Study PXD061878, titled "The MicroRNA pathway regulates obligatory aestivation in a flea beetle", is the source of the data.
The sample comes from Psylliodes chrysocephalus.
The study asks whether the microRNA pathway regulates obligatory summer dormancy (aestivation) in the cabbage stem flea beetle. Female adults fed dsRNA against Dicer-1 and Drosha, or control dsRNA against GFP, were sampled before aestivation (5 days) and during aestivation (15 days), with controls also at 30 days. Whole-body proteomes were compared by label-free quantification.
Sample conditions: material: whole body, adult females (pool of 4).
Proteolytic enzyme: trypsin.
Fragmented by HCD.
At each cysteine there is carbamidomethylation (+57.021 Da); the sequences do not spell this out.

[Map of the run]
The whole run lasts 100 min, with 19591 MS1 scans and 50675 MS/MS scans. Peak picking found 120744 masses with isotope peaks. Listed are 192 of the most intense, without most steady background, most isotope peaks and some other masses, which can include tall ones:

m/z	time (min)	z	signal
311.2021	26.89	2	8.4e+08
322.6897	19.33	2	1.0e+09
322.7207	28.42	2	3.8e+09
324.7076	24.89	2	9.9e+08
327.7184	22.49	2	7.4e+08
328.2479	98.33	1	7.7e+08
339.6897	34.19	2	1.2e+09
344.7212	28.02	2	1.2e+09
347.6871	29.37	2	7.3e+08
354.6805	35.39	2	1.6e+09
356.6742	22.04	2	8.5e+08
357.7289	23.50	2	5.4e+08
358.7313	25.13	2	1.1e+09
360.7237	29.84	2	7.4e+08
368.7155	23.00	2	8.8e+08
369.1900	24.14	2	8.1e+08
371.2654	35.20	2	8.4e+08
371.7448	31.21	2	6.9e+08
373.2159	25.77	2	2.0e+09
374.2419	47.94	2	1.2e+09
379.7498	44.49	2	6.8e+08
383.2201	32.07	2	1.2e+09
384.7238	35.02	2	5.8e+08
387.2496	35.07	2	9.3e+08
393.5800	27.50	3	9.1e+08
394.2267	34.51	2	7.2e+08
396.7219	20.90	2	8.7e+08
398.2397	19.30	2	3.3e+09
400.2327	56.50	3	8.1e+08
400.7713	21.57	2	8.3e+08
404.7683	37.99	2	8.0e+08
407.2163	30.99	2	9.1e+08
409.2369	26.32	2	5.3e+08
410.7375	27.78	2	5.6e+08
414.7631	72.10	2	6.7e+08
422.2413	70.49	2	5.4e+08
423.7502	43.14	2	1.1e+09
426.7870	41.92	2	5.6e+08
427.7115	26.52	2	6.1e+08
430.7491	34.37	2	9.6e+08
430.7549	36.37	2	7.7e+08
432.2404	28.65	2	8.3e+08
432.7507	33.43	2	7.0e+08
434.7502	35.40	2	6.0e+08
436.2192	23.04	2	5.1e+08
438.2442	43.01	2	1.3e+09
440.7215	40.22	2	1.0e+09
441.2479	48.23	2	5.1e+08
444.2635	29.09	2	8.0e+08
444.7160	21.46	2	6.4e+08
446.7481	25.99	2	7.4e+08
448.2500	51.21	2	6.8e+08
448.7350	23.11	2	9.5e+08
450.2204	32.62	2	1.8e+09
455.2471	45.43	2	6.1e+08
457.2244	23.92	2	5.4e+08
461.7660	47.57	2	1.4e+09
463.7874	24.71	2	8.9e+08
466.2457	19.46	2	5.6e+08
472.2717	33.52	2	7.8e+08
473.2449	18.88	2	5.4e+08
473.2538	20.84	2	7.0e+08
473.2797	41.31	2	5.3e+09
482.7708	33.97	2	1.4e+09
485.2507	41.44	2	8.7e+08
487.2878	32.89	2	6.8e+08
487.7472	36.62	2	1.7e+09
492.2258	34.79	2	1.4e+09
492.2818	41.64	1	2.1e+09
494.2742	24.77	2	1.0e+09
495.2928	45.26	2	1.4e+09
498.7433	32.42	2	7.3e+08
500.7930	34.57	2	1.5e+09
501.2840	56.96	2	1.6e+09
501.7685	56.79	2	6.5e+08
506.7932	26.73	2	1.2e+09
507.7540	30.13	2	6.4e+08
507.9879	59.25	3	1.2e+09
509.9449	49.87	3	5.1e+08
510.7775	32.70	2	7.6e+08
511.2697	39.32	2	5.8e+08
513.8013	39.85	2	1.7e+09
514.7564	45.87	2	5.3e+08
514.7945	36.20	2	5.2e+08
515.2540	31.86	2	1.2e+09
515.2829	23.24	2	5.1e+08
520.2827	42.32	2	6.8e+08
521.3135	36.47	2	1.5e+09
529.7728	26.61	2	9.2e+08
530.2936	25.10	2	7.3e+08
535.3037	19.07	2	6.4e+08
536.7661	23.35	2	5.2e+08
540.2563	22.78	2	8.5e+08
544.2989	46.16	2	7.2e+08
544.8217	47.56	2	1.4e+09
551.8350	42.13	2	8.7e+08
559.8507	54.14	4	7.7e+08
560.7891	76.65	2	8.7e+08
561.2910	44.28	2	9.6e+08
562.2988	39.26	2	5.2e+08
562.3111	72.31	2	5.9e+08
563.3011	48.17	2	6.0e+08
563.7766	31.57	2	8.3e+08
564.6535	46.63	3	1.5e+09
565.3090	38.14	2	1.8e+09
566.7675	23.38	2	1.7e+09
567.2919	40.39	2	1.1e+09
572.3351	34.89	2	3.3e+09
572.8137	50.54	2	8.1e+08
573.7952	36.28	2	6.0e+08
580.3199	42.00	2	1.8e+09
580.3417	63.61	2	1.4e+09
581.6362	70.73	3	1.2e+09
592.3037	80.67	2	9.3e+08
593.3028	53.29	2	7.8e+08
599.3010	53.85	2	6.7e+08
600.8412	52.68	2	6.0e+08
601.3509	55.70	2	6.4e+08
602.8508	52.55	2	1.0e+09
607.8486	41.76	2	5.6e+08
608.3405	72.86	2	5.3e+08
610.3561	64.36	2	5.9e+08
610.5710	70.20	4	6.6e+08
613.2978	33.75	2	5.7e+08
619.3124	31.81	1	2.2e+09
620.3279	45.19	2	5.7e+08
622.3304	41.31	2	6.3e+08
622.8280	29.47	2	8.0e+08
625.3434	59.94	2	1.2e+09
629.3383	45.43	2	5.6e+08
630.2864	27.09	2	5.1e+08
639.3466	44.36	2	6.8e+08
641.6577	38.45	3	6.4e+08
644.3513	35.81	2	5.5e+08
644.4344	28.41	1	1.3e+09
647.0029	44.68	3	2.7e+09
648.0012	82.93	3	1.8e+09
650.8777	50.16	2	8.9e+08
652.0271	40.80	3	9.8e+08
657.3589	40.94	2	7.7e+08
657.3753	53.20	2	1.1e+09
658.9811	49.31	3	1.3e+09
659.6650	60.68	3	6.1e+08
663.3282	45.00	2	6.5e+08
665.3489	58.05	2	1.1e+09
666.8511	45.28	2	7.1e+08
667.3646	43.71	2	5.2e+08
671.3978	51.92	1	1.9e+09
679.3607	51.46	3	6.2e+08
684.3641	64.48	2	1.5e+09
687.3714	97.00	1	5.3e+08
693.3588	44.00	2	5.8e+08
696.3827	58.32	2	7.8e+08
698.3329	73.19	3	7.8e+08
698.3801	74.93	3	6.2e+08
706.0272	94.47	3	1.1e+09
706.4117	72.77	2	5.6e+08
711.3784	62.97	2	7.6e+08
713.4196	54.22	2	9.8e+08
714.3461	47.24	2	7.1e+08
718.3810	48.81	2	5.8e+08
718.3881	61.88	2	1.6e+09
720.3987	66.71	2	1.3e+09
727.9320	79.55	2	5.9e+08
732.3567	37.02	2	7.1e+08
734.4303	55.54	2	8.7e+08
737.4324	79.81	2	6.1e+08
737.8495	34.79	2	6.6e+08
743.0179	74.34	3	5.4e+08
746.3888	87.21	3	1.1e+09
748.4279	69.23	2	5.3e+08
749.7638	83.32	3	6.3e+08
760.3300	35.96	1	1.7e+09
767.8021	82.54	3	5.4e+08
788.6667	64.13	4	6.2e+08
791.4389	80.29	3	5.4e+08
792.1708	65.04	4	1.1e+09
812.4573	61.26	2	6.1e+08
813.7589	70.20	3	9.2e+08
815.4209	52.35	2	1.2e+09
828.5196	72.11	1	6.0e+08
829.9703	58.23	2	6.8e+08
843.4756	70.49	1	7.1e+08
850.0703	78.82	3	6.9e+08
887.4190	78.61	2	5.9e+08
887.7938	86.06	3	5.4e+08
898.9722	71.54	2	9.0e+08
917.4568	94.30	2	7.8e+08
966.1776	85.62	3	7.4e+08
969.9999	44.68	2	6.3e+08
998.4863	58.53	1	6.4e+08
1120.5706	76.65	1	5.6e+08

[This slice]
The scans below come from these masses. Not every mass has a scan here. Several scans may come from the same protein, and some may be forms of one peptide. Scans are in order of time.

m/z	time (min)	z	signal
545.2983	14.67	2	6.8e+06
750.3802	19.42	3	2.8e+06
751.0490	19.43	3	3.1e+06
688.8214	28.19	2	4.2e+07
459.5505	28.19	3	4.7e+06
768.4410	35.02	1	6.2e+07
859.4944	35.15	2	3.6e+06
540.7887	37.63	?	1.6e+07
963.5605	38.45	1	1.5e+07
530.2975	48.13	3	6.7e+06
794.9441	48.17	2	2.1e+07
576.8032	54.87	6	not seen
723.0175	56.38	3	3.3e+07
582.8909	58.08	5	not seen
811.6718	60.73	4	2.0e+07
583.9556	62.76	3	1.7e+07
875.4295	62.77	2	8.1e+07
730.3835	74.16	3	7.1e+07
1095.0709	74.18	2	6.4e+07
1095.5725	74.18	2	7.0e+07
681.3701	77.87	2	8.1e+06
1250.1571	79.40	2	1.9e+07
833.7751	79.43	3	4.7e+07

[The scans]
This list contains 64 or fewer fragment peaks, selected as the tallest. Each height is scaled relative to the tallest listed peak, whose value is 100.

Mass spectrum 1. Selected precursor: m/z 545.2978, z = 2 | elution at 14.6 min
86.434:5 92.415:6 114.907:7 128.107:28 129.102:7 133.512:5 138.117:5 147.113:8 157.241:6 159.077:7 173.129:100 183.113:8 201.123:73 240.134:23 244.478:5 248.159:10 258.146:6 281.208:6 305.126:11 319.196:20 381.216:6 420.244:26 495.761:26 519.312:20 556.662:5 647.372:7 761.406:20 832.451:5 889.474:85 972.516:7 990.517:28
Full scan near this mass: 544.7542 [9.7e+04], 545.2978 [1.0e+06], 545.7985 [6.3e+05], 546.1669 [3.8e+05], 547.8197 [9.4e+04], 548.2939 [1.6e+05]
Match: VTGANQVTATK [99%]
Interpreted peaks:
86.434 5 unknown
92.415 6 unknown
114.907 7 unknown
128.107 28 unknown
129.102 7 y1-H2O
133.512 5 unknown
138.117 5 unknown
147.113 8 y1
157.241 6 unknown
159.077 7 internal TG
173.129 100 a2
183.113 8 b2-H2O
201.123 73 b2
240.134 23 b3-H2O
244.478 5 unknown
248.159 10 y2
258.146 6 b3
281.208 6 unknown
305.126 11 unknown
319.196 20 y3
381.216 6 y7^2
420.244 26 y4
495.761 26 y10^2
519.312 20 y5
556.662 5 unknown
647.372 7 y6
761.406 20 y7
832.451 5 y8
889.474 85 y9
972.516 7 y10-H2O
990.517 28 y10

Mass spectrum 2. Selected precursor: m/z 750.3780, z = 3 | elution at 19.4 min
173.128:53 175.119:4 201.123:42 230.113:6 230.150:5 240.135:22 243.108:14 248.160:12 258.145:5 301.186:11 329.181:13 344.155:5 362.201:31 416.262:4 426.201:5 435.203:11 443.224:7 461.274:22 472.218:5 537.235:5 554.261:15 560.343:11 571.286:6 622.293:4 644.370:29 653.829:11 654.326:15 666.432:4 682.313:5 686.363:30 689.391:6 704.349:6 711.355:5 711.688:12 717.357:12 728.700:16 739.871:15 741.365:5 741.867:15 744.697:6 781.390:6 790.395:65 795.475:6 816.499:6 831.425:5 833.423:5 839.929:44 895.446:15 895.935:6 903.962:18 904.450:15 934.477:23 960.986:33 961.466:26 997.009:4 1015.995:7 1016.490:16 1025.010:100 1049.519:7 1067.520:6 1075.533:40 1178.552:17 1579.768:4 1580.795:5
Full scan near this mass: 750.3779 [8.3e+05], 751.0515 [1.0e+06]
Against scan 1, the neutral mass is about 1159.53 Da heavier. Recurring here: scan 1's b2, b3 and y2. Shifted by that mass, divided by the ion's charge: scan 1's y4 to 1579.768 (y15 here), y7^2 to 960.986 (y18^2 here), y10^2 to 1075.533 (y21^2 here).
Match: VTGANQVTATKEDGSTEVVNTK [99%]
Interpreted peaks:
173.128 53 a2
175.119 4 unknown
201.123 42 b2
230.113 6 internal TGA
230.150 5 a3
240.135 22 b3-H2O
243.108 14 internal NQ
248.160 12 y2
258.145 5 b3
301.186 11 a4
329.181 13 b4
344.155 5 internal TGAN
362.201 31 y3
416.262 4 unknown
426.201 5 b5-NH3
435.203 11 unknown
443.224 7 b5
461.274 22 y4
472.218 5 unknown
537.235 5 unknown
554.261 15 b6-NH3
560.343 11 y5
571.286 6 b6
622.293 4 unknown
644.370 29 unknown
653.829 11 y12^2
654.326 15 y12^2 isotope
666.432 4 unknown
682.313 5 unknown
686.363 30 unknown
689.391 6 y6
704.349 6 y13^2
711.355 5 unknown
711.688 12 unknown
717.357 12 y21^3
728.700 16 unknown
739.871 15 y14^2
741.365 5 unknown
741.867 15 unknown
744.697 6 p-NH3^3
781.390 6 y15-H2O^2
790.395 65 y15^2
795.475 6 unknown
816.499 6 unknown
831.425 5 y16-NH3^2
833.423 5 unknown
839.929 44 y16^2
895.446 15 y17-NH3^2
895.935 6 unknown
903.962 18 y17^2
904.450 15 unknown
934.477 23 y9
960.986 33 y18^2
961.466 26 unknown
997.009 4 unknown
1015.995 7 y20-H2O^2
1016.490 16 y20-NH3^2
1025.010 100 y20^2
1049.519 7 y10
1067.520 6 unknown
1075.533 40 y21^2
1178.552 17 y11
1579.768 4 y15
1580.795 5 unknown

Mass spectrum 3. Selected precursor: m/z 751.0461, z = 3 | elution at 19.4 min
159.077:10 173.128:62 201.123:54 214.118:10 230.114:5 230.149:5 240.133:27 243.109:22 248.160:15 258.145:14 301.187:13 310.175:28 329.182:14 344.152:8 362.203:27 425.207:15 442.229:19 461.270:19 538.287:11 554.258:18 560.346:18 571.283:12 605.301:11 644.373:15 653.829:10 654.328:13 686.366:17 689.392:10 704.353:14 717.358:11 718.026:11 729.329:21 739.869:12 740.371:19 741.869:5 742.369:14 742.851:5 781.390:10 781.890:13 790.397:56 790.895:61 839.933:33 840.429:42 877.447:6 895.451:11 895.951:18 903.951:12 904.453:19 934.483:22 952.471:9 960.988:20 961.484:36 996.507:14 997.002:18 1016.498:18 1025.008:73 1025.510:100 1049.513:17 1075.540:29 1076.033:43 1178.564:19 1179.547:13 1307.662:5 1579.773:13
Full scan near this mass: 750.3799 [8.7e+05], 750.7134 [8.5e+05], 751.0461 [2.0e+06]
Match: VTGANQVTATKEDGSTEVVNTK isolated at M+2 [99%]
Interpreted peaks:
159.077 10 internal TG
173.128 62 a2
201.123 54 b2
214.118 10 internal VN
230.114 5 internal TGA
230.149 5 a3
240.133 27 b3-H2O
243.109 22 internal NQ
248.160 15 y2
258.145 14 b3
301.187 13 a4
310.175 28 unknown
329.182 14 b4
344.152 8 unknown
362.203 27 y3
425.207 15 b5-H2O
442.229 19 internal EVVN
461.270 19 y4
538.287 11 unknown
554.258 18 b6-NH3
560.346 18 y5
571.283 12 b6
605.301 11 unknown
644.373 15 unknown
653.829 10 y12^2
654.328 13 y12^2 isotope
686.366 17 unknown
689.392 10 y6
704.353 14 y13^2
717.358 11 y21^3
718.026 11 unknown
729.329 21 unknown
739.869 12 y14^2
740.371 19 y14^2 isotope
741.869 5 unknown
742.369 14 unknown
742.851 5 unknown
781.390 10 y15-H2O^2
781.890 13 y15-NH3^2
790.397 56 y15^2
790.895 61 y15^2 isotope
839.933 33 y16^2
840.429 42 y16^2 isotope
877.447 6 y8
895.451 11 y17-NH3^2
895.951 18 y17-NH3^2 isotope
903.951 12 y17^2
904.453 19 y17^2 isotope
934.483 22 y9
952.471 9 y18-NH3^2
960.988 20 y18^2
961.484 36 y18^2 isotope
996.507 14 y19^2
997.002 18 y19^2 isotope
1016.498 18 y20-NH3^2
1025.008 73 y20^2
1025.510 100 y20^2 isotope
1049.513 17 y10
1075.540 29 y21^2
1076.033 43 y21^2 isotope
1178.564 19 y11
1179.547 13 unknown
1307.662 5 unknown
1579.773 13 y15

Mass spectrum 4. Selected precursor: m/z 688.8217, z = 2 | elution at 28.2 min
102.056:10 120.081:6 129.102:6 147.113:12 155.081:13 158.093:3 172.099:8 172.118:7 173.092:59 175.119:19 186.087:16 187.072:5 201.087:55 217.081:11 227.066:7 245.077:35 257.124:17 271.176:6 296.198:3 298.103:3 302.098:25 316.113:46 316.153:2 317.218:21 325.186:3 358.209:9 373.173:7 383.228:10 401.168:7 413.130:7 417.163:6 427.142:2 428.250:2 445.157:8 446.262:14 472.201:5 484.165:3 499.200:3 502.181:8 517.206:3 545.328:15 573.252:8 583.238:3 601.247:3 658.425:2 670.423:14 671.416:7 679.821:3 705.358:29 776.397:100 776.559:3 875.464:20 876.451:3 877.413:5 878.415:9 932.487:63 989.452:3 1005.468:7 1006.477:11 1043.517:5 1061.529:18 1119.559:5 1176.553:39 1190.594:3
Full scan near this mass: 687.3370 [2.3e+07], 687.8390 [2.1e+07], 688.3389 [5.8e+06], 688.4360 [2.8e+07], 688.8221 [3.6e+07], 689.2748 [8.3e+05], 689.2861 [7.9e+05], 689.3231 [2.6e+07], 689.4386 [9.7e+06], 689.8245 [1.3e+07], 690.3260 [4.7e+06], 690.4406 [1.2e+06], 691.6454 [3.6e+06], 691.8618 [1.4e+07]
Match: AEDEGVACVEGIK [99%]
Interpreted peaks:
102.056 10 immonium E
120.081 6 unknown
129.102 6 y1-H2O
147.113 12 y1
155.081 13 unknown
158.093 3 unknown
172.099 8 unknown
172.118 7 unknown
173.092 59 a2
175.119 19 unknown
186.087 16 unknown
187.072 5 internal EG
201.087 55 b2
217.081 11 internal ED-CO
227.066 7 internal ED-H2O
245.077 35 internal ED
257.124 17 unknown
271.176 6 unknown
296.198 3 unknown
298.103 3 b3-H2O
302.098 25 internal DEG
316.113 46 b3
316.153 2 unknown
317.218 21 y3
325.186 3 unknown
358.209 9 unknown
373.173 7 unknown
383.228 10 unknown
401.168 7 internal DEGV
413.130 7 unknown
417.163 6 a4
427.142 2 b4-H2O
428.250 2 y4-H2O
445.157 8 b4
446.262 14 y4
472.201 5 unknown
484.165 3 b5-H2O
499.200 3 unknown
502.181 8 b5
517.206 3 unknown
545.328 15 y5
573.252 8 a6
583.238 3 b6-H2O
601.247 3 b6
658.425 2 unknown
670.423 14 unknown
671.416 7 unknown
679.821 3 p-H2O^2
705.358 29 y6
776.397 100 y7
776.559 3 unknown
875.464 20 y8
876.451 3 unknown
877.413 5 unknown
878.415 9 unknown
932.487 63 y9
989.452 3 unknown
1005.468 7 unknown
1006.477 11 unknown
1043.517 5 y10-H2O
1061.529 18 y10
1119.559 5 unknown
1176.553 39 y11
1190.594 3 unknown

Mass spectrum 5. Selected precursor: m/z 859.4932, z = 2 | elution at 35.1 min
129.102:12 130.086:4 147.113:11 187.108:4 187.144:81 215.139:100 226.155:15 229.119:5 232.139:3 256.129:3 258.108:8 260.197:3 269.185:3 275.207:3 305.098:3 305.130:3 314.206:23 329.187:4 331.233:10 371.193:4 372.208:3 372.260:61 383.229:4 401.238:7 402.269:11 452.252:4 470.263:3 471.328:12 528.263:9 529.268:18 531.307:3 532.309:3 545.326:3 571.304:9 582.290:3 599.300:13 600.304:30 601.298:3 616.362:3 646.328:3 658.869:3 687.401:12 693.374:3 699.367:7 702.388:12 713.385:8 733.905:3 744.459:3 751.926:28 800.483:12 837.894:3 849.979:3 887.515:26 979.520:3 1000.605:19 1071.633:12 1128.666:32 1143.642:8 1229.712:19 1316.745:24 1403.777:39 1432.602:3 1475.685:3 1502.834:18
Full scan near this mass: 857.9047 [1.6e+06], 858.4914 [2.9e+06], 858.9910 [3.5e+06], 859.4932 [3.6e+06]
Match: TIVSSTGALSLSEVPKK isolated at M+1 [99%]
Interpreted peaks:
129.102 12 y1-H2O
130.086 4 y1-NH3
147.113 11 y1
187.108 4 internal VS
187.144 81 a2
215.139 100 b2
226.155 15 internal PK
229.119 5 internal EV
232.139 3 unknown
256.129 3 unknown
258.108 8 unknown
260.197 3 unknown
269.185 3 unknown
275.207 3 y2
305.098 3 unknown
305.130 3 unknown
314.206 23 b3
329.187 4 unknown
331.233 10 unknown
371.193 4 unknown
372.208 3 unknown
372.260 61 y3
383.229 4 b4-H2O
401.238 7 b4
402.269 11 unknown
452.252 4 unknown
470.263 3 b5-H2O
471.328 12 y4
528.263 9 unknown
529.268 18 unknown
531.307 3 unknown
532.309 3 unknown
545.326 3 unknown
571.304 9 b6-H2O
582.290 3 unknown
599.300 13 unknown
600.304 30 unknown
601.298 3 unknown
616.362 3 unknown
646.328 3 b7
658.869 3 y13^2
687.401 12 y6
693.374 3 y14-H2O^2
699.367 7 b8-H2O
702.388 12 y14^2
713.385 8 unknown
733.905 3 unknown
744.459 3 unknown
751.926 28 y15^2
800.483 12 y7
837.894 3 unknown
849.979 3 p-H2O^2
887.515 26 y8
979.520 3 unknown
1000.605 19 y9
1071.633 12 y10
1128.666 32 y11
1143.642 8 unknown
1229.712 19 y12
1316.745 24 y13
1403.777 39 y14
1432.602 3 unknown
1475.685 3 unknown
1502.834 18 y15

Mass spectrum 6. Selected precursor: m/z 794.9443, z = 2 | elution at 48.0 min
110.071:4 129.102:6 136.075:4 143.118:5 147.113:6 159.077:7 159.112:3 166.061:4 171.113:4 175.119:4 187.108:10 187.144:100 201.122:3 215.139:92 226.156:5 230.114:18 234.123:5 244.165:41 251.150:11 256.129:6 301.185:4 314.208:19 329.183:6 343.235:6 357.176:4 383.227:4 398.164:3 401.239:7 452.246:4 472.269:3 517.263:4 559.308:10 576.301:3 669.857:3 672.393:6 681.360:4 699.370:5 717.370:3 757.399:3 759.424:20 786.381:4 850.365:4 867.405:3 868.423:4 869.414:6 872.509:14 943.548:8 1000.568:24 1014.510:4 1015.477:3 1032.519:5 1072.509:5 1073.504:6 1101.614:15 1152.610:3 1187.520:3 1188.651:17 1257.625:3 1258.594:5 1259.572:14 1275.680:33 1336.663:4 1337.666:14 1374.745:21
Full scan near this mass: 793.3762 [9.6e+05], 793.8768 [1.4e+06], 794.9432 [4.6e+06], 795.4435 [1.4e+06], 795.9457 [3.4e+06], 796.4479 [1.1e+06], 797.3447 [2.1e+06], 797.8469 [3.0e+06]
Match: TIVSSTGALSLSEVPK [99%]
Interpreted peaks:
110.071 4 unknown
129.102 6 y1-H2O
136.075 4 unknown
143.118 5 unknown
147.113 6 y1
159.077 7 internal TG
159.112 3 internal VS-CO
166.061 4 unknown
171.113 4 unknown
175.119 4 unknown
187.108 10 internal VS
187.144 100 a2
201.122 3 internal LS
215.139 92 b2
226.156 5 y2-H2O
230.114 18 internal TGA
234.123 5 unknown
244.165 41 y2
251.150 11 unknown
256.129 6 unknown
301.185 4 unknown
314.208 19 b3
329.183 6 internal GALS
343.235 6 y3
357.176 4 unknown
383.227 4 b4-H2O
398.164 3 unknown
401.239 7 b4
452.246 4 unknown
472.269 3 unknown
517.263 4 unknown
559.308 10 y5
576.301 3 unknown
669.857 3 unknown
672.393 6 y6
681.360 4 unknown
699.370 5 b8-H2O
717.370 3 unknown
757.399 3 unknown
759.424 20 y7
786.381 4 unknown
850.365 4 unknown
867.405 3 unknown
868.423 4 unknown
869.414 6 unknown
872.509 14 y8
943.548 8 y9
1000.568 24 y10
1014.510 4 unknown
1015.477 3 unknown
1032.519 5 unknown
1072.509 5 unknown
1073.504 6 unknown
1101.614 15 y11
1152.610 3 unknown
1187.520 3 unknown
1188.651 17 y12
1257.625 3 unknown
1258.594 5 unknown
1259.572 14 unknown
1275.680 33 y13
1336.663 4 unknown
1337.666 14 unknown
1374.745 21 y14

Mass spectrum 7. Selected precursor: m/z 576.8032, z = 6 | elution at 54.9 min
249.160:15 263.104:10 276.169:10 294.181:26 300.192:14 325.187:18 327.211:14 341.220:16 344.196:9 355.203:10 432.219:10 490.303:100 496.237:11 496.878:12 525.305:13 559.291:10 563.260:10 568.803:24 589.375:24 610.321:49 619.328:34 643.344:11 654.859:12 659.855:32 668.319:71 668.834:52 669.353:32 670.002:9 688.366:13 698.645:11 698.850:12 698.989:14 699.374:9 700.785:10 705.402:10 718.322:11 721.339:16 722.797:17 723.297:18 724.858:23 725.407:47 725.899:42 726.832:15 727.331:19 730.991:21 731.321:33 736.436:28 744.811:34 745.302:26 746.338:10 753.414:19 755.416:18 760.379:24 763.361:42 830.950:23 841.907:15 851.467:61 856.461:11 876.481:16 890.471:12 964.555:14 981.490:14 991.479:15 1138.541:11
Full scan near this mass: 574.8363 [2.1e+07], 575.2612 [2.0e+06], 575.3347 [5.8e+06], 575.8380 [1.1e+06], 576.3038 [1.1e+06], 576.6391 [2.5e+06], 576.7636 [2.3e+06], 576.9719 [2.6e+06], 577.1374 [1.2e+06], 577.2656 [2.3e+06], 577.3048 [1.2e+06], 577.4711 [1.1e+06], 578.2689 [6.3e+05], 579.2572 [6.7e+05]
Match: GRIPVNSHFQTVLPNIYAIGDCIHGPMLAHK [90%]
Interpreted peaks:
249.160 15 unknown
263.104 10 unknown
276.169 10 unknown
294.181 26 unknown
300.192 14 unknown
325.187 18 internal LPN
327.211 14 b3
341.220 16 unknown
344.196 9 unknown
355.203 10 y3
432.219 10 unknown
490.303 100 unknown
496.237 11 unknown
496.878 12 unknown
525.305 13 unknown
559.291 10 internal PNIYA
563.260 10 unknown
568.803 24 b10^2
589.375 24 unknown
610.321 49 b11-H2O^2
619.328 34 b11^2
643.344 11 unknown
654.859 12 unknown
659.855 32 b12-H2O^2
668.319 71 y12^2
668.834 52 unknown
669.353 32 unknown
670.002 9 unknown
688.366 13 unknown
698.645 11 unknown
698.850 12 unknown
698.989 14 unknown
699.374 9 unknown
700.785 10 unknown
705.402 10 unknown
718.322 11 unknown
721.339 16 unknown
722.797 17 unknown
723.297 18 unknown
724.858 23 y13^2
725.407 47 b13^2
725.899 42 unknown
726.832 15 unknown
727.331 19 unknown
730.991 21 unknown
731.321 33 unknown
736.436 28 unknown
744.811 34 unknown
745.302 26 unknown
746.338 10 unknown
753.414 19 y7
755.416 18 unknown
760.379 24 y14^2
763.361 42 unknown
830.950 23 b15^2
841.907 15 y15^2
851.467 61 unknown
856.461 11 unknown
876.481 16 unknown
890.471 12 y8
964.555 14 unknown
981.490 14 unknown
991.479 15 unknown
1138.541 11 unknown
Looks chimeric with: FKQETEIDFVPVFK (3+), giving b2 276.169, y2 294.181, y4 490.303, y5 589.375, y6 736.436, b6 763.361, y7 851.467, y8 964.555, b8 991.479, b9 1138.541

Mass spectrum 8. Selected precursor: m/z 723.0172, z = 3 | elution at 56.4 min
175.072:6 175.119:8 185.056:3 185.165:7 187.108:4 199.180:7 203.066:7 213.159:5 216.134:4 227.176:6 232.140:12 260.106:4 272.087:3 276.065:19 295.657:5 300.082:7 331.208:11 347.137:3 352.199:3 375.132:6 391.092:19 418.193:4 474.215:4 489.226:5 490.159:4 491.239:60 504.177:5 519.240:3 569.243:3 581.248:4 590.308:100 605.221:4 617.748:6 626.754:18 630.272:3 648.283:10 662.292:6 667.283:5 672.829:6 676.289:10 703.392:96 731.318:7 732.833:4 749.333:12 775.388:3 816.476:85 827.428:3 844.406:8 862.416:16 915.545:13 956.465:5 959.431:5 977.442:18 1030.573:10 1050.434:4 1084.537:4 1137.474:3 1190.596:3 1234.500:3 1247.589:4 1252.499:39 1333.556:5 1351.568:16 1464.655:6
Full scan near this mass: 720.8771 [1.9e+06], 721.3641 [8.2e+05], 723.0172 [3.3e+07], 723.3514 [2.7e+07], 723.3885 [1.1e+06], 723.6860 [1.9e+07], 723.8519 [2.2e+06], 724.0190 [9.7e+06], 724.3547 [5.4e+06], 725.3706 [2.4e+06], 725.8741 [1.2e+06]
Match: DSSKTETLDCDVLLVCVGR [99%]
Interpreted peaks:
175.072 6 a2
175.119 8 y1
185.056 3 b2-H2O
185.165 7 internal VL-CO
187.108 4 unknown
199.180 7 internal LL-CO
203.066 7 b2
213.159 5 internal VL
216.134 4 internal SK
227.176 6 internal LL
232.140 12 y2
260.106 4 internal VC
272.087 3 b3-H2O
276.065 19 internal DC
295.657 5 y5^2
300.082 7 unknown
331.208 11 y3
347.137 3 unknown
352.199 3 y6^2
375.132 6 internal CDV
391.092 19 internal DCD
418.193 4 b4
474.215 4 y4-NH3
489.226 5 b9^2
490.159 4 internal DCDV
491.239 60 y4
504.177 5 internal LDCD
519.240 3 b5
569.243 3 b10^2
581.248 4 unknown
590.308 100 y5
605.221 4 unknown
617.748 6 b11-H2O^2
626.754 18 b11^2
630.272 3 b6-H2O
648.283 10 b6
662.292 6 unknown
667.283 5 b12-H2O^2
672.829 6 unknown
676.289 10 b12^2
703.392 96 y6
731.318 7 b7-H2O
732.833 4 b13^2
749.333 12 b7
775.388 3 unknown
816.476 85 y7
827.428 3 unknown
844.406 8 b8-H2O
862.416 16 b8
915.545 13 y8
956.465 5 unknown
959.431 5 b9-H2O
977.442 18 b9
1030.573 10 y9
1050.434 4 unknown
1084.537 4 unknown
1137.474 3 b10
1190.596 3 y10
1234.500 3 b11-H2O
1247.589 4 unknown
1252.499 39 b11
1333.556 5 b12-H2O
1351.568 16 b12
1464.655 6 b13

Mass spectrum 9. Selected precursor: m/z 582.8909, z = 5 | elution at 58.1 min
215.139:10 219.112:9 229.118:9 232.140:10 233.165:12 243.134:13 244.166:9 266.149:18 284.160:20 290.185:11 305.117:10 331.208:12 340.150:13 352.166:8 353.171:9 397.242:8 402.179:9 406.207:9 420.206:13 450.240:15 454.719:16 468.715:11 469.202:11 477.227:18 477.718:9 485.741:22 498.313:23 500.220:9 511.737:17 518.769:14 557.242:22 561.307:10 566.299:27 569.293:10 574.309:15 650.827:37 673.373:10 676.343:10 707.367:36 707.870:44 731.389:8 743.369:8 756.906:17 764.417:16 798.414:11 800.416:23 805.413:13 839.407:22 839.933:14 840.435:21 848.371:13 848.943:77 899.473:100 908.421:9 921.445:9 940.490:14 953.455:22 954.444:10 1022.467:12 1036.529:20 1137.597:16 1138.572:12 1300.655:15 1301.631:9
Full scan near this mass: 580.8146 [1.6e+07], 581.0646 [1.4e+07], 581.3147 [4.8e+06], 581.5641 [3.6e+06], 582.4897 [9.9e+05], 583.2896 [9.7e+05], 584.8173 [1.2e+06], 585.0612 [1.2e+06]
Match: GGPVHIDYNCVPSVIYTHPEVGWVGR isolated at M+2 [99%]
Interpreted peaks:
215.139 10 unknown
219.112 9 unknown
229.118 9 internal ID
232.140 10 y2
233.165 12 unknown
243.134 13 unknown
244.166 9 unknown
266.149 18 internal VPS-H2O
284.160 20 internal VPS
290.185 11 unknown
305.117 10 unknown
331.208 12 y3
340.150 13 unknown
352.166 8 unknown
353.171 9 unknown
397.242 8 internal PSVI
402.179 9 internal YTH
406.207 9 unknown
420.206 13 b8^2
450.240 15 y8^2
454.719 16 unknown
468.715 11 b9-NH3^2
469.202 11 unknown
477.227 18 b9^2
477.718 9 unknown
485.741 22 unknown
498.313 23 unknown
500.220 9 unknown
511.737 17 unknown
518.769 14 y9^2
557.242 22 b10^2
561.307 10 b6
566.299 27 y15^3
569.293 10 y10^2
574.309 15 y5
650.827 37 y11^2
673.373 10 y6
676.343 10 b7
707.367 36 y12^2
707.870 44 y12^2 isotope
731.389 8 unknown
743.369 8 unknown
756.906 17 y13^2
764.417 16 unknown
798.414 11 unknown
800.416 23 y14^2
805.413 13 unknown
839.407 22 b8
839.933 14 y15-H2O^2
840.435 21 y15-NH3^2
848.371 13 unknown
848.943 77 y15^2
899.473 100 y8
908.421 9 unknown
921.445 9 unknown
940.490 14 unknown
953.455 22 b9
954.444 10 unknown
1022.467 12 unknown
1036.529 20 y9
1137.597 16 unknown
1138.572 12 unknown
1300.655 15 y11
1301.631 9 unknown

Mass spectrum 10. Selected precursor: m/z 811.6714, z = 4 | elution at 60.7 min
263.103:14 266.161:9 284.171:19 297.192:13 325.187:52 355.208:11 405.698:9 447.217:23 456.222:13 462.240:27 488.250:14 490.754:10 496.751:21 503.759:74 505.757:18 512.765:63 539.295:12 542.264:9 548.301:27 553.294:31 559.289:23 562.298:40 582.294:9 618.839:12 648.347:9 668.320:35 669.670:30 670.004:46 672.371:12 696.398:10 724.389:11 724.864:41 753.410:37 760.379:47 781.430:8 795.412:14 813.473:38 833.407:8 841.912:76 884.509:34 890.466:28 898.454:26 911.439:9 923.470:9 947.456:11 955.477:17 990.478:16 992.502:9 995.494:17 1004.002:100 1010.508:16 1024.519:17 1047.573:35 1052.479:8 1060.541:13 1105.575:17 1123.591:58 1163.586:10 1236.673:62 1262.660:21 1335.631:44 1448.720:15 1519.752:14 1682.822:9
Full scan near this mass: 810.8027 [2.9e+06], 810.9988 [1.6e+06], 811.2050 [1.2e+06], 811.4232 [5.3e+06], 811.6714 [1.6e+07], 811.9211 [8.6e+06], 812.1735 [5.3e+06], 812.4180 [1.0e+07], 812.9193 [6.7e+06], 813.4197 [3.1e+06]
Match: IPVNSHFQTVLPNIYAIGDCIHGPMLAHK isolated at M+1 [98%]
Interpreted peaks:
263.103 14 unknown
266.161 9 y2-H2O
284.171 19 y2
297.192 13 unknown
325.187 52 internal LPN
355.208 11 y3
405.698 9 unknown
447.217 23 unknown
456.222 13 unknown
462.240 27 b8^2
488.250 14 internal PNIY
490.754 10 unknown
496.751 21 unknown
503.759 74 b9-H2O^2
505.757 18 unknown
512.765 63 b9^2
539.295 12 unknown
542.264 9 unknown
548.301 27 unknown
553.294 31 b10-H2O^2
559.289 23 internal PNIYA
562.298 40 b10^2
582.294 9 y10^2
618.839 12 b11^2
648.347 9 b6
668.320 35 y12^2
669.670 30 y18^3
670.004 46 y18^3 isotope
672.371 12 internal PNIYAI
696.398 10 unknown
724.389 11 b13^2
724.864 41 y13^2
753.410 37 y7
760.379 47 y14^2
781.430 8 unknown
795.412 14 b7
813.473 38 unknown
833.407 8 y15-NH3^2
841.912 76 y15^2
884.509 34 unknown
890.466 28 y8
898.454 26 y16^2
911.439 9 unknown
923.470 9 b8
947.456 11 unknown
955.477 17 y17^2
990.478 16 unknown
992.502 9 unknown
995.494 17 y18-NH3^2
1004.002 100 y18^2
1010.508 16 unknown
1024.519 17 b9
1047.573 35 unknown
1052.479 8 unknown
1060.541 13 y19^2
1105.575 17 b10-H2O
1123.591 58 b10
1163.586 10 y10
1236.673 62 b11
1262.660 21 unknown
1335.631 44 y12
1448.720 15 y13
1519.752 14 y14
1682.822 9 y15

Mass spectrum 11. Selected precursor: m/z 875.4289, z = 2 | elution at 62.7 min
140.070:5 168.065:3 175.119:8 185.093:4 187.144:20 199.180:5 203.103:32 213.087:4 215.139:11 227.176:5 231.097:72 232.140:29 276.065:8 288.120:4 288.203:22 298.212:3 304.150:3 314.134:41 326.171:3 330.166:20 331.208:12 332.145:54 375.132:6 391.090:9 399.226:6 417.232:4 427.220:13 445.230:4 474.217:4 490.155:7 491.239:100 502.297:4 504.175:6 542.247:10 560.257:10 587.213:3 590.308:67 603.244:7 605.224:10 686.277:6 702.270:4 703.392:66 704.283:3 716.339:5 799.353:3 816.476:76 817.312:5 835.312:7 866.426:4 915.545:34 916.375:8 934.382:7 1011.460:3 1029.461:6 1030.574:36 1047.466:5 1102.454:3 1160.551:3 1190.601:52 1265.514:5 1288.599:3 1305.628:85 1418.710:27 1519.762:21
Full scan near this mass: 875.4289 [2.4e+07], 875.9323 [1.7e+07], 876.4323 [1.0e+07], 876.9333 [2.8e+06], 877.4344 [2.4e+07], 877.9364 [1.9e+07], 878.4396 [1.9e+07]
Relative to scan 8, the neutral mass is about 417.19 Da lighter. Shared peaks include scan 8's y3, y4, y5, y6, y7, y8, y9 and y10. Moved by the same mass: scan 8's b6 to 231.097 (b2 here), b7 to 332.145 (b3 here), b8 to 445.230 (b4 here), b9 to 560.257 (b5 here), b11 to 835.312 (b7 here).
Match: TETLDCDVLLVCVGR [99%]
Interpreted peaks:
140.070 5 unknown
168.065 3 unknown
175.119 8 y1
185.093 4 unknown
187.144 20 internal TL-CO
199.180 5 internal LL-CO
203.103 32 a2
213.087 4 b2-H2O
215.139 11 internal TL
227.176 5 internal LL
231.097 72 b2
232.140 29 y2
276.065 8 internal DC
288.120 4 unknown
288.203 22 unknown
298.212 3 unknown
304.150 3 a3
314.134 41 b3-H2O
326.171 3 unknown
330.166 20 internal TLD
331.208 12 y3
332.145 54 b3
375.132 6 internal CDV
391.090 9 internal DCD
399.226 6 unknown
417.232 4 a4
427.220 13 b4-H2O
445.230 4 b4
474.217 4 y4-NH3
490.155 7 unknown
491.239 100 y4
502.297 4 unknown
504.175 6 internal LDCD
542.247 10 b5-H2O
560.257 10 b5
587.213 3 unknown
590.308 67 y5
603.244 7 unknown
605.224 10 unknown
686.277 6 unknown
702.270 4 b6-H2O
703.392 66 y6
704.283 3 unknown
716.339 5 unknown
799.353 3 unknown
816.476 76 y7
817.312 5 unknown
835.312 7 b7
866.426 4 p-H2O^2
915.545 34 y8
916.375 8 b8-H2O
934.382 7 b8
1011.460 3 unknown
1029.461 6 b9-H2O
1030.574 36 y9
1047.466 5 b9
1102.454 3 unknown
1160.551 3 b10
1190.601 52 y10
1265.514 5 unknown
1288.599 3 y11-NH3
1305.628 85 y11
1418.710 27 y12
1519.762 21 y13

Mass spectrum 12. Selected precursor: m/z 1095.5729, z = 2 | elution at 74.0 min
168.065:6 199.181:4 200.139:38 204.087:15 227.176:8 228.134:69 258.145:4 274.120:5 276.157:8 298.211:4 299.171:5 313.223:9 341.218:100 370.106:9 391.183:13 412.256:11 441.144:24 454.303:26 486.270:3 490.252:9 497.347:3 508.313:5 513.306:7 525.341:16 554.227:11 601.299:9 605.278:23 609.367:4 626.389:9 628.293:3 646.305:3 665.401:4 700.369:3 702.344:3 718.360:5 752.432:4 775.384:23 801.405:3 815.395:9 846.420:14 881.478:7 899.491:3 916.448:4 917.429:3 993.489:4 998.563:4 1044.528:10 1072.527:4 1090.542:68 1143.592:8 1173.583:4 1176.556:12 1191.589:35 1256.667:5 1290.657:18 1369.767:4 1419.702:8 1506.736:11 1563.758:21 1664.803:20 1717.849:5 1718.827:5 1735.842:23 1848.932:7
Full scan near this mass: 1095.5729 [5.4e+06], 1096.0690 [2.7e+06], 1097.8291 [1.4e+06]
Match: NILIATGSEVTPFAGIDVDEK isolated at M+1 [99%]
Interpreted peaks:
168.065 6 unknown
199.181 4 internal IL-CO
200.139 38 a2
204.087 15 unknown
227.176 8 internal IL
228.134 69 b2
258.145 4 y2-H2O
274.120 5 unknown
276.157 8 y2
298.211 4 internal LIA
299.171 5 unknown
313.223 9 a3
341.218 100 b3
370.106 9 unknown
391.183 13 y3
412.256 11 unknown
441.144 24 unknown
454.303 26 b4
486.270 3 internal PFAGI
490.252 9 y4
497.347 3 a5
508.313 5 b5-NH3
513.306 7 unknown
525.341 16 b5
554.227 11 unknown
601.299 9 internal PFAGID
605.278 23 y5
609.367 4 b6-NH3
626.389 9 b6
628.293 3 unknown
646.305 3 unknown
665.401 4 b7-H2O
700.369 3 unknown
702.344 3 unknown
718.360 5 y6
752.432 4 b8-H2O
775.384 23 y7
801.405 3 unknown
815.395 9 unknown
846.420 14 y8
881.478 7 b9-H2O
899.491 3 b9
916.448 4 y18-NH3^2
917.429 3 unknown
993.489 4 y9
998.563 4 unknown
1044.528 10 unknown
1072.527 4 y10-H2O
1090.542 68 y10
1143.592 8 unknown
1173.583 4 y11-H2O
1176.556 12 unknown
1191.589 35 y11
1256.667 5 unknown
1290.657 18 y12
1369.767 4 unknown
1419.702 8 y13
1506.736 11 y14
1563.758 21 y15
1664.803 20 y16
1717.849 5 unknown
1718.827 5 y17-NH3
1735.842 23 y17
1848.932 7 y18

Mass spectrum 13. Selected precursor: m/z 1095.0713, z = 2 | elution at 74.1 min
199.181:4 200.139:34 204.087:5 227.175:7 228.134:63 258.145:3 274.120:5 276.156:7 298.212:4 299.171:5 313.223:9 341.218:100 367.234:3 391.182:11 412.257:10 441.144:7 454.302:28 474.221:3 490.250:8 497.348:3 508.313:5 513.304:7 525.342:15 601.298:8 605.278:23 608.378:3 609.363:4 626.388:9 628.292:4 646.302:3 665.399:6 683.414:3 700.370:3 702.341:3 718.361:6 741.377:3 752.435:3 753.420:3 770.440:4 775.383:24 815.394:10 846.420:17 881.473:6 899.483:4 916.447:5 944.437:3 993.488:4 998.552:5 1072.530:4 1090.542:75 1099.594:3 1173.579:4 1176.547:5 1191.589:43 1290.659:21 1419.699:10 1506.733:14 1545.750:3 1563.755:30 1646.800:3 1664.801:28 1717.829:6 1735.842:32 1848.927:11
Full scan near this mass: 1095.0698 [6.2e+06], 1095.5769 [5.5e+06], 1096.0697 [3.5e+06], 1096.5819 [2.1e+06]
Match: NILIATGSEVTPFAGIDVDEK [99%]
Interpreted peaks:
199.181 4 internal IL-CO
200.139 34 a2
204.087 5 unknown
227.175 7 internal IL
228.134 63 b2
258.145 3 y2-H2O
274.120 5 unknown
276.156 7 y2
298.212 4 internal LIA
299.171 5 unknown
313.223 9 a3
341.218 100 b3
367.234 3 unknown
391.182 11 y3
412.257 10 unknown
441.144 7 unknown
454.302 28 b4
474.221 3 unknown
490.250 8 y4
497.348 3 a5
508.313 5 b5-NH3
513.304 7 unknown
525.342 15 b5
601.298 8 internal PFAGID
605.278 23 y5
608.378 3 b6-H2O
609.363 4 b6-NH3
626.388 9 b6
628.292 4 unknown
646.302 3 unknown
665.399 6 b7-H2O
683.414 3 b7
700.370 3 unknown
702.341 3 unknown
718.361 6 y6
741.377 3 unknown
752.435 3 b8-H2O
753.420 3 b8-NH3
770.440 4 b8
775.383 24 y7
815.394 10 unknown
846.420 17 y8
881.473 6 b9-H2O
899.483 4 b9
916.447 5 y18-NH3^2
944.437 3 unknown
993.488 4 y9
998.552 5 b10
1072.530 4 y10-H2O
1090.542 75 y10
1099.594 3 b11
1173.579 4 y11-H2O
1176.547 5 unknown
1191.589 43 y11
1290.659 21 y12
1419.699 10 y13
1506.733 14 y14
1545.750 3 y15-H2O
1563.755 30 y15
1646.800 3 y16-H2O
1664.801 28 y16
1717.829 6 y17-H2O
1735.842 32 y17
1848.927 11 y18

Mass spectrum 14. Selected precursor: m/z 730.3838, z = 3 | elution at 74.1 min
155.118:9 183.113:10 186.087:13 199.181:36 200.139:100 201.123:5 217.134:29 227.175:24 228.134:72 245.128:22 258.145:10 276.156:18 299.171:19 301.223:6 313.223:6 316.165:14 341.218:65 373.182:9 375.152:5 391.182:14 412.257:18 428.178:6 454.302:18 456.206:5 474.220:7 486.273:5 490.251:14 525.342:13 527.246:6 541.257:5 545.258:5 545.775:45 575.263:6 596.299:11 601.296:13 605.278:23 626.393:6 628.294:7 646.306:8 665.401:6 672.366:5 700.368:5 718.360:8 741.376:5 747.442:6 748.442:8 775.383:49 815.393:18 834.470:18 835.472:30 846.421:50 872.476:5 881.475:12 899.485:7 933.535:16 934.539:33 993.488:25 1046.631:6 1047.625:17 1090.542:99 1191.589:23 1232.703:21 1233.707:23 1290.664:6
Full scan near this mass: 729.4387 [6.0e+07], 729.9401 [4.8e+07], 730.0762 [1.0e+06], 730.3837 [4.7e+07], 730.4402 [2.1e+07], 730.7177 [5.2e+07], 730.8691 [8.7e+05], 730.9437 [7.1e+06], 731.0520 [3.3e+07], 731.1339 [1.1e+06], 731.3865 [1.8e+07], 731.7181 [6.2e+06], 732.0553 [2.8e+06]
The same neutral mass as scan 13, at another charge and at about the same time. Shared peaks include scan 13's y5, y6, y7, y8, y9, y10, y11 and y12.
Match: NILIATGSEVTPFAGIDVDEK [99%]
Interpreted peaks:
155.118 9 unknown
183.113 10 internal VT-H2O
186.087 13 unknown
199.181 36 internal IL-CO
200.139 100 a2
201.123 5 internal VT
217.134 29 internal PF-CO
227.175 24 internal IL
228.134 72 b2
245.128 22 internal PF
258.145 10 y2-H2O
276.156 18 y2
299.171 19 unknown
301.223 6 unknown
313.223 6 a3
316.165 14 internal PFA
341.218 65 b3
373.182 9 unknown
375.152 5 internal TGSE
391.182 14 y3
412.257 18 unknown
428.178 6 unknown
454.302 18 b4
456.206 5 unknown
474.220 7 unknown
486.273 5 internal PFAGI
490.251 14 y4
525.342 13 b5
527.246 6 unknown
541.257 5 unknown
545.258 5 unknown
545.775 45 y10^2
575.263 6 unknown
596.299 11 y11^2
601.296 13 internal PFAGID
605.278 23 y5
626.393 6 b6
628.294 7 unknown
646.306 8 unknown
665.401 6 b7-H2O
672.366 5 unknown
700.368 5 unknown
718.360 8 y6
741.376 5 unknown
747.442 6 unknown
748.442 8 unknown
775.383 49 y7
815.393 18 unknown
834.470 18 unknown
835.472 30 unknown
846.421 50 y8
872.476 5 unknown
881.475 12 b9-H2O
899.485 7 b9
933.535 16 unknown
934.539 33 unknown
993.488 25 y9
1046.631 6 unknown
1047.625 17 unknown
1090.542 99 y10
1191.589 23 y11
1232.703 21 unknown
1233.707 23 unknown
1290.664 6 y12

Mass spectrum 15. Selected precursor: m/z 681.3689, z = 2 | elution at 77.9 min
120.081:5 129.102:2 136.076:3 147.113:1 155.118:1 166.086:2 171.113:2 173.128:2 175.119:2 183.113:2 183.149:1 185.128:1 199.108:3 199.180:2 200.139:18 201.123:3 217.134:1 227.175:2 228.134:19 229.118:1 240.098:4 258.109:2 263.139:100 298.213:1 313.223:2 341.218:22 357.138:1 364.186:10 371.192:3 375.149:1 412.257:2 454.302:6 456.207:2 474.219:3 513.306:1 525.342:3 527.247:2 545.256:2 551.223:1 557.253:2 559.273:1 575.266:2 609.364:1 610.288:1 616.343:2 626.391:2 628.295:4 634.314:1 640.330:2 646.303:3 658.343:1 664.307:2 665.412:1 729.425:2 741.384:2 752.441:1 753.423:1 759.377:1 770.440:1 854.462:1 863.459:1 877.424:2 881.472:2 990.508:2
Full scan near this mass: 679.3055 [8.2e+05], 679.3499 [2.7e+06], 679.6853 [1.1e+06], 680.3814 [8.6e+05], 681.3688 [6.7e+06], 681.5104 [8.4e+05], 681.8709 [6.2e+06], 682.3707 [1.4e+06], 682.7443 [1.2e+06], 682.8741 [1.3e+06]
Relative to scan 13, this peptide measures about 827.40 Da lighter. Shared peaks include scan 13's b2, b3, b4, b5, b6 and b8. Moved by the same mass: that scan's y9 to 166.086 (y1 here), y10 to 263.139 (y2 here), y11 to 364.186 (y3 here).
Match: NILIATGSEVTPF [99%]
Interpreted peaks:
120.081 5 immonium F
129.102 2 unknown
136.076 3 unknown
147.113 1 unknown
155.118 1 unknown
166.086 2 y1
171.113 2 internal TP-CO
173.128 2 internal VT-CO
175.119 2 unknown
183.113 2 internal VT-H2O
183.149 1 unknown
185.128 1 internal IA
199.108 3 internal TP
199.180 2 internal IL-CO
200.139 18 a2
201.123 3 internal VT
217.134 1 unknown
227.175 2 internal IL
228.134 19 b2
229.118 1 internal EV
240.098 4 unknown
258.109 2 unknown
263.139 100 y2
298.213 1 internal LIA
313.223 2 a3
341.218 22 b3
357.138 1 unknown
364.186 10 y3
371.192 3 unknown
375.149 1 internal TGSE
412.257 2 unknown
454.302 6 b4
456.207 2 unknown
474.219 3 unknown
513.306 1 unknown
525.342 3 b5
527.247 2 unknown
545.256 2 unknown
551.223 1 unknown
557.253 2 unknown
559.273 1 unknown
575.266 2 unknown
609.364 1 b6-NH3
610.288 1 unknown
616.343 2 unknown
626.391 2 b6
628.295 4 unknown
634.314 1 unknown
640.330 2 unknown
646.303 3 unknown
658.343 1 unknown
664.307 2 unknown
665.412 1 unknown
729.425 2 unknown
741.384 2 unknown
752.441 1 unknown
753.423 1 unknown
759.377 1 unknown
770.440 1 b8
854.462 1 unknown
863.459 1 unknown
877.424 2 unknown
881.472 2 b9-H2O
990.508 2 unknown

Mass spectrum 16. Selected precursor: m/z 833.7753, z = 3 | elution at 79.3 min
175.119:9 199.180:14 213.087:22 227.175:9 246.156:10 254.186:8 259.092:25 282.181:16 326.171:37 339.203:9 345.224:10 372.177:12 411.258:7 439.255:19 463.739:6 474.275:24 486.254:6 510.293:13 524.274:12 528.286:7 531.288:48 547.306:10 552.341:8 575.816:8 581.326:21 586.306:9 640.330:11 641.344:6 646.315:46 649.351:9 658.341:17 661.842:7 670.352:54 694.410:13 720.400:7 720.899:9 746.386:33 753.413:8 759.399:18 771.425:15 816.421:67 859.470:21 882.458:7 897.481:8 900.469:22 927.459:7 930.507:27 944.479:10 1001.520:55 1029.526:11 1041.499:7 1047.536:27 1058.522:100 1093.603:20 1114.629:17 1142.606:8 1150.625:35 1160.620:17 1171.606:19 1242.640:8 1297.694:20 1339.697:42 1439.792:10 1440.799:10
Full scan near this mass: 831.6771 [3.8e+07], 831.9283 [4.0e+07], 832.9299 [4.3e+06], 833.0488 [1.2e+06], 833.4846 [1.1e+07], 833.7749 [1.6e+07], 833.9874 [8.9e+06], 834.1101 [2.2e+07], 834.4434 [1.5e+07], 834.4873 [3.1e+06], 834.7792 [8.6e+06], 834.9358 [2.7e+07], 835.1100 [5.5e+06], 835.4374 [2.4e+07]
Match: LGSEVTAIEFLPAIGGQGIDGEVAR [99%]
Interpreted peaks:
175.119 9 y1
199.180 14 unknown
213.087 22 unknown
227.175 9 unknown
246.156 10 y2
254.186 8 unknown
259.092 25 unknown
282.181 16 internal LPA
326.171 37 unknown
339.203 9 internal PAIG
345.224 10 y3
372.177 12 unknown
411.258 7 unknown
439.255 19 unknown
463.739 6 y9-H2O^2
474.275 24 unknown
486.254 6 b5
510.293 13 unknown
524.274 12 unknown
528.286 7 unknown
531.288 48 y5
547.306 10 unknown
552.341 8 unknown
575.816 8 unknown
581.326 21 unknown
586.306 9 y12^2
640.330 11 b7-H2O
641.344 6 unknown
646.315 46 y6
649.351 9 unknown
658.341 17 b7
661.842 7 y14-NH3^2
670.352 54 y14^2
694.410 13 unknown
720.400 7 unknown
720.899 9 unknown
746.386 33 unknown
753.413 8 b8-H2O
759.399 18 y7
771.425 15 b8
816.421 67 y8
859.470 21 unknown
882.458 7 b9-H2O
897.481 8 unknown
900.469 22 b9
927.459 7 y9-NH3
930.507 27 unknown
944.479 10 y9
1001.520 55 unknown
1029.526 11 b10-H2O
1041.499 7 y11-NH3
1047.536 27 b10
1058.522 100 y11
1093.603 20 unknown
1114.629 17 unknown
1142.606 8 b11-H2O
1150.625 35 unknown
1160.620 17 b11
1171.606 19 y12
1242.640 8 y13
1297.694 20 unknown
1339.697 42 y14
1439.792 10 unknown
1440.799 10 unknown

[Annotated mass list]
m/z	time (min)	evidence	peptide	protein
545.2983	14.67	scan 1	VTGANQVTATK	Dihydrolipoyl dehydrogenase (A0A9P0G820)
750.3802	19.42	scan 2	VTGANQVTATKEDGSTEVVNTK	Dihydrolipoyl dehydrogenase (A0A9P0G820)
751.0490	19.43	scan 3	VTGANQVTATKEDGSTEVVNTK isolated at M+2	Dihydrolipoyl dehydrogenase (A0A9P0G820)
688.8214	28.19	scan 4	AEDEGVACVEGIK	Dihydrolipoyl dehydrogenase (A0A9P0G820)
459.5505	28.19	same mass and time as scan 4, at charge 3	AEDEGVACVEGIK	Dihydrolipoyl dehydrogenase (A0A9P0G820)
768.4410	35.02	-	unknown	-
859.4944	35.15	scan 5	TIVSSTGALSLSEVPKK isolated at M+1	Dihydrolipoyl dehydrogenase (A0A9P0G820)
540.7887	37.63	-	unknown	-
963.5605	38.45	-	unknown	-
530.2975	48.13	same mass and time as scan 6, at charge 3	TIVSSTGALSLSEVPK	Dihydrolipoyl dehydrogenase (A0A9P0G820)
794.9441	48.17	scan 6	TIVSSTGALSLSEVPK	Dihydrolipoyl dehydrogenase (A0A9P0G820)
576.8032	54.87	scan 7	GRIPVNSHFQTVLPNIYAIGDCIHGPMLAHK	Dihydrolipoyl dehydrogenase (A0A9P0G820)
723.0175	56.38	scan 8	DSSKTETLDCDVLLVCVGR	Dihydrolipoyl dehydrogenase (A0A9P0G820)
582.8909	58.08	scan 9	GGPVHIDYNCVPSVIYTHPEVGWVGR isolated at M+2	Dihydrolipoyl dehydrogenase (A0A9P0G820)
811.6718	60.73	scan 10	IPVNSHFQTVLPNIYAIGDCIHGPMLAHK isolated at M+1	Dihydrolipoyl dehydrogenase (A0A9P0G820)
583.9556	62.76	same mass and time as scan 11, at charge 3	TETLDCDVLLVCVGR	Dihydrolipoyl dehydrogenase (A0A9P0G820)
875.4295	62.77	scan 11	TETLDCDVLLVCVGR	Dihydrolipoyl dehydrogenase (A0A9P0G820)
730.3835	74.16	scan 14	NILIATGSEVTPFAGIDVDEK	Dihydrolipoyl dehydrogenase (A0A9P0G820)
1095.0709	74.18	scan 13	NILIATGSEVTPFAGIDVDEK	Dihydrolipoyl dehydrogenase (A0A9P0G820)
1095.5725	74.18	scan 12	NILIATGSEVTPFAGIDVDEK isolated at M+1	Dihydrolipoyl dehydrogenase (A0A9P0G820)
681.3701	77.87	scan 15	NILIATGSEVTPF	Dihydrolipoyl dehydrogenase (A0A9P0G820)
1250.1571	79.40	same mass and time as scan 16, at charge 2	LGSEVTAIEFLPAIGGQGIDGEVAR	Dihydrolipoyl dehydrogenase (A0A9P0G820)
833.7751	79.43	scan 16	LGSEVTAIEFLPAIGGQGIDGEVAR	Dihydrolipoyl dehydrogenase (A0A9P0G820)

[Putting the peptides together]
- Scans 1, 2, 3, 4, 5, 6, 7, 8, 9, 10, 11, 12, 13, 14, 15 and 16: 13 peptides of Dihydrolipoyl dehydrogenase (PSYICH_LOCUS2886, A0A9P0G820). These scans cover residues 153-212, 232-256, 294-312 and 332-401 of its 506 residues.